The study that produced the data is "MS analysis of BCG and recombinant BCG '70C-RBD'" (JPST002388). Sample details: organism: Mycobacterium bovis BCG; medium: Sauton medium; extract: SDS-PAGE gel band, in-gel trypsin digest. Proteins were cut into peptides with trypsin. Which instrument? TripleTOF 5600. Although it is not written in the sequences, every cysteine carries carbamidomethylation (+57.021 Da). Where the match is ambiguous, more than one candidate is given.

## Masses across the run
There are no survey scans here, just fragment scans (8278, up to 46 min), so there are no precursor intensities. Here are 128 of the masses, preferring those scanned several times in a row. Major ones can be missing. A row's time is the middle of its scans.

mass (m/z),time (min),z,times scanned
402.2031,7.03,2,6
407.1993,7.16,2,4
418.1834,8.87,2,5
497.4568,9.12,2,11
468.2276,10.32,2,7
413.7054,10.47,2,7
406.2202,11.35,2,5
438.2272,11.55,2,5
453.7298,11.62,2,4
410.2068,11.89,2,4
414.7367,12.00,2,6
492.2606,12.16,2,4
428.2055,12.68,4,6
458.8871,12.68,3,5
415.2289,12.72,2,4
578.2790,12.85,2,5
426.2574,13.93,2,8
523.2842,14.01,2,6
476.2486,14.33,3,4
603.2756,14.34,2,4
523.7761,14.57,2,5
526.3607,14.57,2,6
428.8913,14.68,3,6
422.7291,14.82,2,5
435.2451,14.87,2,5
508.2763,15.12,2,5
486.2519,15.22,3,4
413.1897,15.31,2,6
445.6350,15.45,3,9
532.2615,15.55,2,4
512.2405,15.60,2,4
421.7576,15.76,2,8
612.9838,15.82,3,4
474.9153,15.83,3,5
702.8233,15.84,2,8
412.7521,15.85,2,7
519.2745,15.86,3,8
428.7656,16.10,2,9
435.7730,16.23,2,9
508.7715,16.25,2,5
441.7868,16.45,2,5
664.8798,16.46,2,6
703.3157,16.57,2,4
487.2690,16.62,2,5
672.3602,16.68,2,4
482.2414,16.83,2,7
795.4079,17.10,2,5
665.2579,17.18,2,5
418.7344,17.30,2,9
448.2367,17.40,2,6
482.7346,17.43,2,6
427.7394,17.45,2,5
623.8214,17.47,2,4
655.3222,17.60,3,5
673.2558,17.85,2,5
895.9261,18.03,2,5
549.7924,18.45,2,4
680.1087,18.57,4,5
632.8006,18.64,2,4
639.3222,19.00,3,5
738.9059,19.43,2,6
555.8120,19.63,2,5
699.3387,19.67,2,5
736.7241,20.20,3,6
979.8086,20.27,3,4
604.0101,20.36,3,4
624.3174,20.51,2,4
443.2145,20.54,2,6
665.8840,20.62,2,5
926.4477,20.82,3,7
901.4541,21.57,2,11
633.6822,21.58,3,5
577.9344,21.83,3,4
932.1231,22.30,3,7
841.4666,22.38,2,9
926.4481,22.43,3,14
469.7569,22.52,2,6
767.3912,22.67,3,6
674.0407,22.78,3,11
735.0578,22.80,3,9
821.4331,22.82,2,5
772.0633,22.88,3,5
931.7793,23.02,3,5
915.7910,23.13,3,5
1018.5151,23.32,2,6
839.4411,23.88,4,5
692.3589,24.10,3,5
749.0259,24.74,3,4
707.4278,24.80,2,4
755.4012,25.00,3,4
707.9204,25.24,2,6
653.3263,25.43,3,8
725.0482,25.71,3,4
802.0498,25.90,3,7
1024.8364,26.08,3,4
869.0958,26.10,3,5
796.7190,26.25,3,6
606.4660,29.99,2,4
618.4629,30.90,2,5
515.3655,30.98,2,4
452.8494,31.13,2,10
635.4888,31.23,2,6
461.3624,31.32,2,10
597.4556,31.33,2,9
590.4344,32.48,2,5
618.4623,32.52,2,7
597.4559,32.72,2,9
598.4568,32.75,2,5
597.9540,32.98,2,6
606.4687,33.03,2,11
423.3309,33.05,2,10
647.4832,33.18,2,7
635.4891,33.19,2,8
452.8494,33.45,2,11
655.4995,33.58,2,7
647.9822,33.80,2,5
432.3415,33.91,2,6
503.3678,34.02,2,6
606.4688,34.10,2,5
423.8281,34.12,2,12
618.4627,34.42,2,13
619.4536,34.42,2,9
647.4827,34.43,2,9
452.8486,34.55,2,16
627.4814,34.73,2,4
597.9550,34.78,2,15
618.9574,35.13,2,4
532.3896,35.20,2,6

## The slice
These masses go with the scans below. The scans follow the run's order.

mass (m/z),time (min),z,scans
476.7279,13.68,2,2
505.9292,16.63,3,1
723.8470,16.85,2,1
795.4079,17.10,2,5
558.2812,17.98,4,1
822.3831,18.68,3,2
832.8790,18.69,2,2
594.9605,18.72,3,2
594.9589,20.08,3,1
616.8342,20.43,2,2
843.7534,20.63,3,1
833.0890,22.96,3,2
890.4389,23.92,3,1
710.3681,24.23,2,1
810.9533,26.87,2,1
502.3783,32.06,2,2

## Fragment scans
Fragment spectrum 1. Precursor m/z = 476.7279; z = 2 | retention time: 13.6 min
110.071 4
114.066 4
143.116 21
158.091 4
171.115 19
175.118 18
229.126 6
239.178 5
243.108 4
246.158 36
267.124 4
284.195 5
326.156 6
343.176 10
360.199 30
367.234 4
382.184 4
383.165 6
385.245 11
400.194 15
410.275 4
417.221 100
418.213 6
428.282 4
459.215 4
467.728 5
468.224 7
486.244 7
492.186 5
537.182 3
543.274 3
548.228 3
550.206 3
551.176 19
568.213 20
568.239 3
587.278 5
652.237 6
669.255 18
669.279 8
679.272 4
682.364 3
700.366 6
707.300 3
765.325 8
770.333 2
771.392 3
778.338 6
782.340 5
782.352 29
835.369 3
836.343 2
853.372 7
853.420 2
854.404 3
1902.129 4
Peptide candidates: none found

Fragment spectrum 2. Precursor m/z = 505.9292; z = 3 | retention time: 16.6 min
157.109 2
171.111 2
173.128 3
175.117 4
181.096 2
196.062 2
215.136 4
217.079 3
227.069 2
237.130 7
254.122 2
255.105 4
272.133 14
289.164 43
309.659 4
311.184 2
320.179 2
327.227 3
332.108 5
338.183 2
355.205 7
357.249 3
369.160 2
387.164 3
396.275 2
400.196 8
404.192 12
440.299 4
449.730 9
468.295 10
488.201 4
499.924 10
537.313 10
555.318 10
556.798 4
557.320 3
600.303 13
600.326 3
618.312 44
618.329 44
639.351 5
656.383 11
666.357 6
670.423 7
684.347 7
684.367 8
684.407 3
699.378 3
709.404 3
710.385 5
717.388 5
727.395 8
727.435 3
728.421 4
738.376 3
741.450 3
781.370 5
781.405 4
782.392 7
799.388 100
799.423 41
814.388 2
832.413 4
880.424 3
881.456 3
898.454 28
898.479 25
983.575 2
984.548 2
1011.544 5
Peptide candidates:
1. RPTLSEDVLTDNR, 0.99
Ions assigned: {"y1": 175.117, "y2": 289.164, "y3": 404.192, "y5": 618.312, "y5²⁺": 309.659, "y6": 717.388, "y7": 832.413, "b3": 355.205, "b4": 468.295, "b5": 555.318, "b6": 684.367, "b7": 799.388, "b7²⁺": 400.196, "b8": 898.454, "b8²⁺": 449.730, "b9": 1011.544, "b10²⁺": 556.798, "y1-H2O": 157.109, "y2-NH3": 272.133, "y3-NH3": 387.164, "y4-NH3": 488.201, "y5-H2O": 600.303, "y6-H2O": 699.378, "y7-H2O": 814.388, "b2-NH3": 237.130, "b3-NH3": 338.183, "b5-H2O": 537.313, "b6-H2O": 666.357, "b7-H2O": 781.370, "b8-H2O": 880.424, "b8-NH3": 881.456, "a4": 440.299, "precursor-H2O³⁺": 499.924, "internal TL": 215.136, "internal SE": 217.079, "internal SED": 332.108}

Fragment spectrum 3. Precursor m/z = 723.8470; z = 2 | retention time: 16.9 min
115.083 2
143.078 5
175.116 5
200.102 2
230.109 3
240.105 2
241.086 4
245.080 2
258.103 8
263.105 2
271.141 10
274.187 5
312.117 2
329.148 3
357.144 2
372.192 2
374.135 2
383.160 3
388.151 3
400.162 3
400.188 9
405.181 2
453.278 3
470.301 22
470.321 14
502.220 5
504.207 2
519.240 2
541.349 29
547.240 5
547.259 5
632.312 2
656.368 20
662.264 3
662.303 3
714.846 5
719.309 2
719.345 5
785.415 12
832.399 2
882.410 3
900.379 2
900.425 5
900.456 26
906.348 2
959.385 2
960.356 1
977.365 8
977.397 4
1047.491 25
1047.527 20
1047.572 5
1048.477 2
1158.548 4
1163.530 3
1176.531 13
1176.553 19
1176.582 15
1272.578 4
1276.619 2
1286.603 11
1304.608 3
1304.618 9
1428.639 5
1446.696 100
Peptide candidates:
1. AAQEFDEDAPVVR, 0.99
Ions assigned: {"y1": 175.116, "y2": 274.187, "y4": 470.301, "y5": 541.349, "y6": 656.368, "y7": 785.415, "y8": 900.456, "y9": 1047.527, "y10": 1176.553, "y11": 1304.608, "b2": 143.078, "b3": 271.141, "b4": 400.188, "b5": 547.259, "b6": 662.264, "b8": 906.348, "b9": 977.397, "b12": 1272.578, "y4-NH3": 453.278, "y8-H2O": 882.410, "y10-H2O": 1158.548, "y11-H2O": 1286.603, "b4-NH3": 383.160, "b9-H2O": 959.385, "b9-NH3": 960.356, "a2": 115.083, "a4": 372.192, "precursor-H2O²⁺": 714.846, "precursor": 1446.696, "internal AQ": 200.102, "internal DE": 245.080, "internal FD": 263.105, "internal AQE": 329.148, "internal QEF": 405.181}

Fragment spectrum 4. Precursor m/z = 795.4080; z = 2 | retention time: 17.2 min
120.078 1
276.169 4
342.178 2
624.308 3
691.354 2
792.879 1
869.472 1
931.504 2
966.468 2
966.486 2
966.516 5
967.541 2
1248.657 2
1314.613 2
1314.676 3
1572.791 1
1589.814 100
Peptide candidates:
1. PPFPGQPPPVANDTR, 0.90
Ions assigned: {"y2": 276.169, "y8": 869.472, "y9": 966.486, "y12": 1248.657, "b3": 342.178, "b6": 624.308, "b13": 1314.676, "precursor": 1589.814, "Imm-F": 120.078}

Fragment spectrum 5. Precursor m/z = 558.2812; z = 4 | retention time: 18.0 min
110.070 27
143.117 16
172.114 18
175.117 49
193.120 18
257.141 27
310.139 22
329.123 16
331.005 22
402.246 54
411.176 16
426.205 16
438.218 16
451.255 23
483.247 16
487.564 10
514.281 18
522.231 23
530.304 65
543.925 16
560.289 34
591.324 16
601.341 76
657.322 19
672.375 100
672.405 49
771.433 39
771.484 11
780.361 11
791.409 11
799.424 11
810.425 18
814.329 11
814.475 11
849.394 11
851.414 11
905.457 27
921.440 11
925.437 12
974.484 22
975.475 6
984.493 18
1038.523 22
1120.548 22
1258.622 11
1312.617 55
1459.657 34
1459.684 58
Peptide candidates:
1. HPPDLHLSGTEAGM[+15.9949]VAAQAGVR, 0.90
Ions assigned: {"y1": 175.117, "y4": 402.246, "y5": 530.304, "y6": 601.341, "y7": 672.375, "y8": 771.433, "y10": 975.475, "b5": 560.289, "b7": 810.425, "b13": 1312.617, "b13³⁺": 438.218, "b14": 1459.657, "b16³⁺": 543.925, "y5-NH3²⁺": 257.141, "y13-H2O": 1258.622, "y21-NH3²⁺": 1038.523, "internal PPD": 310.139, "Imm-H": 110.070}

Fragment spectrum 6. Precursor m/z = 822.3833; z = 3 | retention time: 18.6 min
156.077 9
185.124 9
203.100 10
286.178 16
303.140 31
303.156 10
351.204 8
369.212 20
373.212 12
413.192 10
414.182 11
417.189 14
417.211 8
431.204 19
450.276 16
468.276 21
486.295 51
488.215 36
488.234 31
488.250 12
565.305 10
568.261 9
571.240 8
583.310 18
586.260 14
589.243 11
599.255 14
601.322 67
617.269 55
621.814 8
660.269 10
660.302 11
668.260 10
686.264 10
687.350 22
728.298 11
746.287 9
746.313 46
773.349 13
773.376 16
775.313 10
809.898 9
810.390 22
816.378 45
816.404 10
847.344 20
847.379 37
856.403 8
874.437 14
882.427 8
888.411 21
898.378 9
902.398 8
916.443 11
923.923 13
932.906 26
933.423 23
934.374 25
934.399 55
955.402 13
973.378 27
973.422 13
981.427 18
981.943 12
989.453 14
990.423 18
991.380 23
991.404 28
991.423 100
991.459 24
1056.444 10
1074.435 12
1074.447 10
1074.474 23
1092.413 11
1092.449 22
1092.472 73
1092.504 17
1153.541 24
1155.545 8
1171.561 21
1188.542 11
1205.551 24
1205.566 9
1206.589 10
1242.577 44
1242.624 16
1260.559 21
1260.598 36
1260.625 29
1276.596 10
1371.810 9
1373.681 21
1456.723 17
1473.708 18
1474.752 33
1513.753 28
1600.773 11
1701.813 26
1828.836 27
Peptide candidates:
1. IATTVDPN[+0.9840]SSTTALTGSTEEGQFH, 0.95
Ions assigned: {"y1": 156.077, "y2": 303.140, "y3": 431.204, "y4": 488.234, "y5": 617.269, "y6": 746.313, "y7": 847.344, "y8": 934.399, "y9": 991.404, "y10": 1092.449, "y11": 1205.551, "y12": 1276.596, "y18²⁺": 932.906, "y19²⁺": 990.423, "b2": 185.124, "b3": 286.178, "b5": 486.295, "b6": 601.322, "b13": 1260.598, "b14": 1373.681, "b15": 1474.752, "y3-H2O": 413.192, "y3-NH3": 414.182, "y5-H2O": 599.255, "y6-H2O": 728.298, "y9-H2O": 973.422, "y10-H2O": 1074.447, "y11-NH3": 1188.542, "y18-H2O²⁺": 923.923, "y19-H2O²⁺": 981.427, "y19-NH3²⁺": 981.943, "b4-H2O": 369.212, "b5-H2O": 468.276, "b6-H2O": 583.310, "b9-H2O": 882.427, "b12-H2O": 1171.561, "b13-H2O": 1242.577, "b15-H2O": 1456.723, "b16-H2O": 1513.753, "b17-H2O": 1600.773, "b18-H2O": 1701.813, "precursor-H2O³⁺": 816.378, "internal TT": 203.100, "internal ATTV": 373.212, "internal PN[+0.9840]SSTT": 589.243, "y18²⁺ isotope": 933.423}

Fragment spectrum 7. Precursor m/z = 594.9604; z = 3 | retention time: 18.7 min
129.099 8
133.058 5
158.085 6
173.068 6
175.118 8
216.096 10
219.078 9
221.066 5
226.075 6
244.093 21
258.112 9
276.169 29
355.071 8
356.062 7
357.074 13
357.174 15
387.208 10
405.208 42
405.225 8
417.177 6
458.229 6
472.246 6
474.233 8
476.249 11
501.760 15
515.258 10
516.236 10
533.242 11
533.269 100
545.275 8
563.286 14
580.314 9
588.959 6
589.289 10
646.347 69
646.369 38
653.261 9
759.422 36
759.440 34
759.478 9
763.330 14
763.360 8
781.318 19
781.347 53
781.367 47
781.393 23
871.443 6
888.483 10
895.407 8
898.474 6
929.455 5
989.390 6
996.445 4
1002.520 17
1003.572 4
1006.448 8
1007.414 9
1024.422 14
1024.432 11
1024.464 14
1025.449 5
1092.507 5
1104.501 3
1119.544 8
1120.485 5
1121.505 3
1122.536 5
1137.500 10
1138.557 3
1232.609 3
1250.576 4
Peptide candidates:
1. KFEASW[+31.9898]NELLQETR, 0.90
Ions assigned: {"y1": 175.118, "y4": 533.269, "y5": 646.347, "y6": 759.440, "y7": 888.483, "y8": 1002.520, "y8²⁺": 501.760, "b2": 276.169, "b3": 405.208, "b4": 476.249, "b5": 563.286, "b6": 781.347, "b7": 895.407, "b8": 1024.432, "b9": 1137.500, "b10": 1250.576, "y4-H2O": 515.258, "y4-NH3": 516.236, "y7-NH3": 871.443, "b3-H2O": 387.208, "b4-H2O": 458.229, "b5-H2O": 545.275, "b6-H2O": 763.330, "b8-H2O": 1006.448, "b8-NH3": 1007.414, "b9-NH3": 1120.485, "b10-H2O": 1232.609, "a8": 996.445, "precursor-H2O³⁺": 588.959, "precursor-NH3³⁺": 589.289, "internal NE-CO": 216.096, "internal NE": 244.093, "internal QE": 258.112, "internal NEL": 357.174, "b8 isotope": 1025.449, "b9-NH3 isotope": 1121.505}

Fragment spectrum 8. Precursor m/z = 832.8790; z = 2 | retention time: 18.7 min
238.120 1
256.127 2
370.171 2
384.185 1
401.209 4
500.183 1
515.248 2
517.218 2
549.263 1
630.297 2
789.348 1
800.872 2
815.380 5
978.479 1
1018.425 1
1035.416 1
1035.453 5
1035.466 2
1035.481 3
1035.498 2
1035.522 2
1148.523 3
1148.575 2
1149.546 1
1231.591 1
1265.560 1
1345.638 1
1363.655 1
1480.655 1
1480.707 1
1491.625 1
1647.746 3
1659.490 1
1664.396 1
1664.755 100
Peptide candidates:
1. SPANM[+15.9949]LGYWNNPER, 0.99
Ions assigned: {"y3": 401.209, "y4": 515.248, "y6": 815.380, "y7": 978.479, "y8": 1035.466, "y9": 1148.523, "y12": 1480.655, "y13²⁺": 789.348, "b3": 256.127, "b4": 370.171, "b5": 517.218, "b6": 630.297, "y3-NH3": 384.185, "y10-CH4SO": 1231.591, "y11-CH4SO": 1345.638, "b3-H2O": 238.120, "b5-NH3": 500.183, "b9-H2O": 1018.425, "precursor-CH4SO²⁺": 800.872, "precursor": 1664.755}

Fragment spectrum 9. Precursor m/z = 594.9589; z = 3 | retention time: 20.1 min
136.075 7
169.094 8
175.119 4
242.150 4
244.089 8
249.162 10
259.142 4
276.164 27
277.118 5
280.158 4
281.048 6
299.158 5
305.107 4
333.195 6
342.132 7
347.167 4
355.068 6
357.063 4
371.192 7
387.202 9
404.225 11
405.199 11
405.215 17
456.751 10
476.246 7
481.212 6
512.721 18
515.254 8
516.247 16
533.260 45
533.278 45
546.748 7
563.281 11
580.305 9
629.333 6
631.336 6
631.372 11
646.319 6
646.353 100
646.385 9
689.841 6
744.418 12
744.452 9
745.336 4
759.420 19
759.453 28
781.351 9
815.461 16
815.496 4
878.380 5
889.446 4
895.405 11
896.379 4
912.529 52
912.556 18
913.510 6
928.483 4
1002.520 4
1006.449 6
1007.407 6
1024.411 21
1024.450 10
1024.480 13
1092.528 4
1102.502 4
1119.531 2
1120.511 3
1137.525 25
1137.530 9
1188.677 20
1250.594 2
The same precursor as scan 7. Recurring here: scan 7's b7, b8, b9, b10, y1, y4, y5 and y8.
Peptide candidates:
1. KFEASW[+31.9898]NELLQETR, 0.90
Ions assigned: {"y1": 175.119, "y4": 533.260, "y5": 646.353, "y6": 759.420, "y8": 1002.520, "b2": 276.164, "b3": 405.215, "b4": 476.246, "b5": 563.281, "b6": 781.351, "b7": 895.405, "b8": 1024.450, "b8²⁺": 512.721, "b9": 1137.525, "b10": 1250.594, "b11²⁺": 689.841, "y4-H2O": 515.254, "y4-NH3": 516.247, "y5-NH3": 629.333, "b2-NH3": 259.142, "b3-H2O": 387.202, "b7-NH3": 878.380, "b8-H2O": 1006.449, "b8-NH3": 1007.407, "b9-H2O": 1119.531, "b9-NH3": 1120.511, "b12-H2O²⁺": 745.336, "internal LQ": 242.150, "internal NE": 244.089, "internal FE": 277.118, "internal LQE": 371.192}

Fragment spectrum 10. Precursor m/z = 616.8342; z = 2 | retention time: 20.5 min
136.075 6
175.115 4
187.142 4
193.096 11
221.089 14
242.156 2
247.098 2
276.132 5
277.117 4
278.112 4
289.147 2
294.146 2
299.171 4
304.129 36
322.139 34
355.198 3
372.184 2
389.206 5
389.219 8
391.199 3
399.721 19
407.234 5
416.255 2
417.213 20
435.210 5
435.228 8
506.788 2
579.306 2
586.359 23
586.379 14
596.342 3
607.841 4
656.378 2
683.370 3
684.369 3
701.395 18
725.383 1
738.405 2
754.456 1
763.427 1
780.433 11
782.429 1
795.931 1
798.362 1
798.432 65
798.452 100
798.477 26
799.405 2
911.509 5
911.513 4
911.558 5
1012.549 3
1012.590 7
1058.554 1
Peptide candidates:
1. GYTLPN[+0.9840]GLQLR, 0.99
Ions assigned: {"y1": 175.115, "y3": 416.255, "y5": 586.359, "y6": 701.395, "y7": 798.452, "y7²⁺": 399.721, "y8": 911.513, "y9": 1012.590, "y9²⁺": 506.788, "b2": 221.089, "b3": 322.139, "b4": 435.228, "b10": 1058.554, "y6-NH3": 684.369, "y7-NH3²⁺": 391.199, "y10-H2O²⁺": 579.306, "b3-H2O": 304.129, "b4-H2O": 417.213, "b8-H2O": 799.405, "a2": 193.096, "a3": 294.146, "precursor-H2O²⁺": 607.841, "internal GLQ": 299.171, "Imm-Y": 136.075}

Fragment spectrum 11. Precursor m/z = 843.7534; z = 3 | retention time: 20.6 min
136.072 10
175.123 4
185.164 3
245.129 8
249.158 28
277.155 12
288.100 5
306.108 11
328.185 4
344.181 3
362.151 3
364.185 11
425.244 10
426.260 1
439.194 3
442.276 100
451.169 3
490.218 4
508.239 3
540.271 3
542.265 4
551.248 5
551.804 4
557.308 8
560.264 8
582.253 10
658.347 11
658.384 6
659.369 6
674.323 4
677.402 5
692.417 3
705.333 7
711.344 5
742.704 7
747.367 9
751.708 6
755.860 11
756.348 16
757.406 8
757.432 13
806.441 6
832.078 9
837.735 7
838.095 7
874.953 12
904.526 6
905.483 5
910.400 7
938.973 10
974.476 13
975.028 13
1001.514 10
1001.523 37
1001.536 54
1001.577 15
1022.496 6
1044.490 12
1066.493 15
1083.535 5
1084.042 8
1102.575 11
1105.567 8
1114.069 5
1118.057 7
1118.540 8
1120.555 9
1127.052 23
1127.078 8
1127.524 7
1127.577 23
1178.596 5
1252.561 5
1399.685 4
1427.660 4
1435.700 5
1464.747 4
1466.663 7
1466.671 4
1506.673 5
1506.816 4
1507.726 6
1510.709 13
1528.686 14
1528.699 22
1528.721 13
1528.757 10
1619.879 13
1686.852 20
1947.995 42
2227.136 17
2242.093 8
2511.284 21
Peptide candidates:
1. LYSW[+31.9898]AQERPYTTPFVTDPGLR, 0.90
Ions assigned: {"y1": 175.123, "y4": 442.276, "y5": 557.308, "y6": 658.347, "y7": 757.432, "y9": 1001.536, "y10": 1102.575, "y10²⁺": 551.804, "y14": 1619.879, "y15²⁺": 874.953, "y16²⁺": 938.973, "y17": 1947.995, "y17²⁺": 974.476, "y18²⁺": 1083.535, "y19²⁺": 1127.052, "y19³⁺": 751.708, "b2": 277.155, "b3": 364.185, "b4": 582.253, "b7": 910.400, "b8": 1066.493, "b11": 1427.660, "b12": 1528.699, "b17²⁺": 1044.490, "b19": 2242.093, "y4-NH3": 425.244, "y5-NH3": 540.271, "y19-H2O²⁺": 1118.057, "y19-NH3²⁺": 1118.540, "b11-H2O²⁺": 705.333, "b12-H2O": 1510.709, "b12-H2O²⁺": 755.860, "b12-NH3²⁺": 756.348, "b18-H2O²⁺": 1084.042, "a2": 249.158, "precursor-H2O³⁺": 837.735, "precursor-NH3³⁺": 838.095, "internal PF": 245.129, "internal SW[+31.9898]-H2O": 288.100, "internal SW[+31.9898]": 306.108, "internal PYTTP": 560.264}

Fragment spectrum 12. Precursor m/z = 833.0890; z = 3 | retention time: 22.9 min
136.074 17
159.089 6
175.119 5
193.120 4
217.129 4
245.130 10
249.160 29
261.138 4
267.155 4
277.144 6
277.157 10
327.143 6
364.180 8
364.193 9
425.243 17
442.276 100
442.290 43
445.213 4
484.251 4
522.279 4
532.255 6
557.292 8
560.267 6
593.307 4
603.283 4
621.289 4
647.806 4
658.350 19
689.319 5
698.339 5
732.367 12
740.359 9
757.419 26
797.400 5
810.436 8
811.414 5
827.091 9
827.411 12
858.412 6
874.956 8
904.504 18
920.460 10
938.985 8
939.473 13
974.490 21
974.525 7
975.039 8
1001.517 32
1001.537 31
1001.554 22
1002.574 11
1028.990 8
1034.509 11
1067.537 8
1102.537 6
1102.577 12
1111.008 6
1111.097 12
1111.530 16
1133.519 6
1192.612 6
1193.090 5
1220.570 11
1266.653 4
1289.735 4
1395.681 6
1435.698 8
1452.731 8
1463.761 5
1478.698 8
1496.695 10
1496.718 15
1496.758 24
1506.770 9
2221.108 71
Compared with scan 11, the neutral mass is about 31.99 Da lighter. Shared peaks include scan 11's y4, y6, y7, y9, y10, y15²⁺, y16²⁺ and y17²⁺. Moved by the same mass, divided by the ion's charge: that scan's b8 to 1034.509, b11 to 1395.681, b12 to 1496.718, y18²⁺ to 1067.537.
Peptide candidates:
1. LYSWAQERPYTTPFVTDPGLR, 0.99
Ions assigned: {"y1": 175.119, "y4": 442.276, "y5": 557.292, "y6": 658.350, "y7": 757.419, "y8": 904.504, "y9": 1001.537, "y10": 1102.577, "y13": 1463.761, "y13²⁺": 732.367, "y14²⁺": 810.436, "y15²⁺": 874.956, "y16²⁺": 938.985, "y17²⁺": 974.490, "y18²⁺": 1067.537, "y19": 2221.108, "y19²⁺": 1111.097, "y20²⁺": 1192.612, "b2": 277.157, "b3": 364.180, "b5": 621.289, "b8": 1034.509, "b10²⁺": 647.806, "b11": 1395.681, "b11²⁺": 698.339, "b12": 1496.718, "b13²⁺": 797.400, "b15²⁺": 920.460, "y4-NH3": 425.243, "y11-H2O²⁺": 593.307, "y19-NH3²⁺": 1102.537, "b4-H2O": 532.255, "b5-H2O": 603.283, "b11-H2O²⁺": 689.319, "b12-H2O": 1478.698, "b12-NH3²⁺": 740.359, "a2": 249.160, "precursor-H2O³⁺": 827.091, "precursor-NH3³⁺": 827.411, "internal PF": 245.130, "internal PYTTP": 560.267, "Imm-Y": 136.074, "y16²⁺ isotope": 939.473}

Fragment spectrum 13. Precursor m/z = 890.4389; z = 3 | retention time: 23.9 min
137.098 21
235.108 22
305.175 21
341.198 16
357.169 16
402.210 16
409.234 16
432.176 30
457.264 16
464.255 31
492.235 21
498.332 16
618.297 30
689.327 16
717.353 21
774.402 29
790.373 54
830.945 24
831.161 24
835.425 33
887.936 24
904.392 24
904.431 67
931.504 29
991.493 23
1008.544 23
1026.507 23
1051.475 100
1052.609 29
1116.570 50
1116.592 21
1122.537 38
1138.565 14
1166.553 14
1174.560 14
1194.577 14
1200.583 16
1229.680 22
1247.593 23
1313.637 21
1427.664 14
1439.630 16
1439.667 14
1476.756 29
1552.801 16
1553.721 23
Peptide candidates:
1. LYSGAPQTLDPVYAAAFNTAADDAAR, 0.90
Ions assigned: {"y6": 618.297, "y7": 689.327, "y8": 790.373, "y9": 904.431, "y10": 1051.475, "y11": 1122.537, "y14": 1427.664, "b5": 492.235, "b7": 717.353, "b9": 931.504, "b14": 1476.756, "y13-NH3": 1247.593, "y22-NH3²⁺": 1116.570, "a5": 464.255, "internal YA": 235.108}

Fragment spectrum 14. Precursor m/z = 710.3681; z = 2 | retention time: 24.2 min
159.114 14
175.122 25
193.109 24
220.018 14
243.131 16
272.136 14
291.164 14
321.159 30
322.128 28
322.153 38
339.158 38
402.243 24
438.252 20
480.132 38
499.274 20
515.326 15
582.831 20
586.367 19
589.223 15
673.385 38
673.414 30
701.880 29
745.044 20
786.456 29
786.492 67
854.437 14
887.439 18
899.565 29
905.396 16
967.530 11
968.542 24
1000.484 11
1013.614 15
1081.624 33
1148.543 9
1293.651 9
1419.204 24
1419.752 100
Peptide candidates:
1. SGDM[+15.9949]NLLSALINR, 0.99
Ions assigned: {"y1": 175.122, "y3": 402.243, "y4": 515.326, "y5": 586.367, "y6": 673.385, "y7": 786.492, "y8": 899.565, "y9": 1013.614, "b9": 905.396, "y2-NH3": 272.136, "b10-H2O": 1000.484}

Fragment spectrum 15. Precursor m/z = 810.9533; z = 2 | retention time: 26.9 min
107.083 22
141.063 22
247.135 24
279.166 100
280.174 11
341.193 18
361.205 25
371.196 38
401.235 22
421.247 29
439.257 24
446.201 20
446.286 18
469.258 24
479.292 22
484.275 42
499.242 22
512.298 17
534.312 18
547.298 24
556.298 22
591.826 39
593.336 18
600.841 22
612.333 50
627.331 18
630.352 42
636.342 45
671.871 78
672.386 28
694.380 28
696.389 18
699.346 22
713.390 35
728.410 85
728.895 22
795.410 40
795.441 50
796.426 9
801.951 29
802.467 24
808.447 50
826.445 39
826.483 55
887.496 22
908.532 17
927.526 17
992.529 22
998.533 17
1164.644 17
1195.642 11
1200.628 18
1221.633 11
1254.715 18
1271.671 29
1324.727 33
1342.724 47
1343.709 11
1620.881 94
Peptide candidates:
1. LEQLQTLTTTAAALF, 0.90
Ions assigned: {"y2": 279.166, "y4": 421.247, "y6": 593.336, "y7": 694.380, "y8": 795.410, "y9": 908.532, "b3": 371.196, "b4": 484.275, "b5": 612.333, "b6": 713.390, "b7": 826.483, "b8": 927.526, "b11": 1200.628, "b12": 1271.671, "b13": 1342.724, "b7-H2O": 808.447, "b13-H2O": 1324.727, "precursor-H2O²⁺": 801.951, "precursor": 1620.881, "y2 isotope": 280.174, "y8 isotope": 796.426, "b13 isotope": 1343.709}

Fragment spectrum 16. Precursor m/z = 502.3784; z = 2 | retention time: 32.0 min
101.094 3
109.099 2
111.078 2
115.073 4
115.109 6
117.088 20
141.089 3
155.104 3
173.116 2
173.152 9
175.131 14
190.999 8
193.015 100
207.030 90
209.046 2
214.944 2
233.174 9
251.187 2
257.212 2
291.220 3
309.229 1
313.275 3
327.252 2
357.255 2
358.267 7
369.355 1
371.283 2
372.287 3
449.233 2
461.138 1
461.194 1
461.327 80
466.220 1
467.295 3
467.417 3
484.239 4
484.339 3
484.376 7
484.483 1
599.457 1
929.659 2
Peptide candidates: no confident match

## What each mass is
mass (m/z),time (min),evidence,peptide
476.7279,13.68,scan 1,not assigned
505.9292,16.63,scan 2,RPTLSEDVLTDNR
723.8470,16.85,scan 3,AAQEFDEDAPVVR
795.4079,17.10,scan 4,PPFPGQPPPVANDTR
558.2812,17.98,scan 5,HPPDLHLSGTEAGM[+15.9949]VAAQAGVR
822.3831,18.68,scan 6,IATTVDPN[+0.9840]SSTTALTGSTEEGQFH
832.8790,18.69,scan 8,SPANM[+15.9949]LGYWNNPER
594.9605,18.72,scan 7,KFEASW[+31.9898]NELLQETR
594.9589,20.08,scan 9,KFEASW[+31.9898]NELLQETR
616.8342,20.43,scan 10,GYTLPN[+0.9840]GLQLR
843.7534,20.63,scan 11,LYSW[+31.9898]AQERPYTTPFVTDPGLR
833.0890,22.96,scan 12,LYSWAQERPYTTPFVTDPGLR
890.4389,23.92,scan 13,LYSGAPQTLDPVYAAAFNTAADDAAR
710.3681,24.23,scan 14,SGDM[+15.9949]NLLSALINR
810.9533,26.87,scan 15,LEQLQTLTTTAAALF
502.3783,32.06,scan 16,not assigned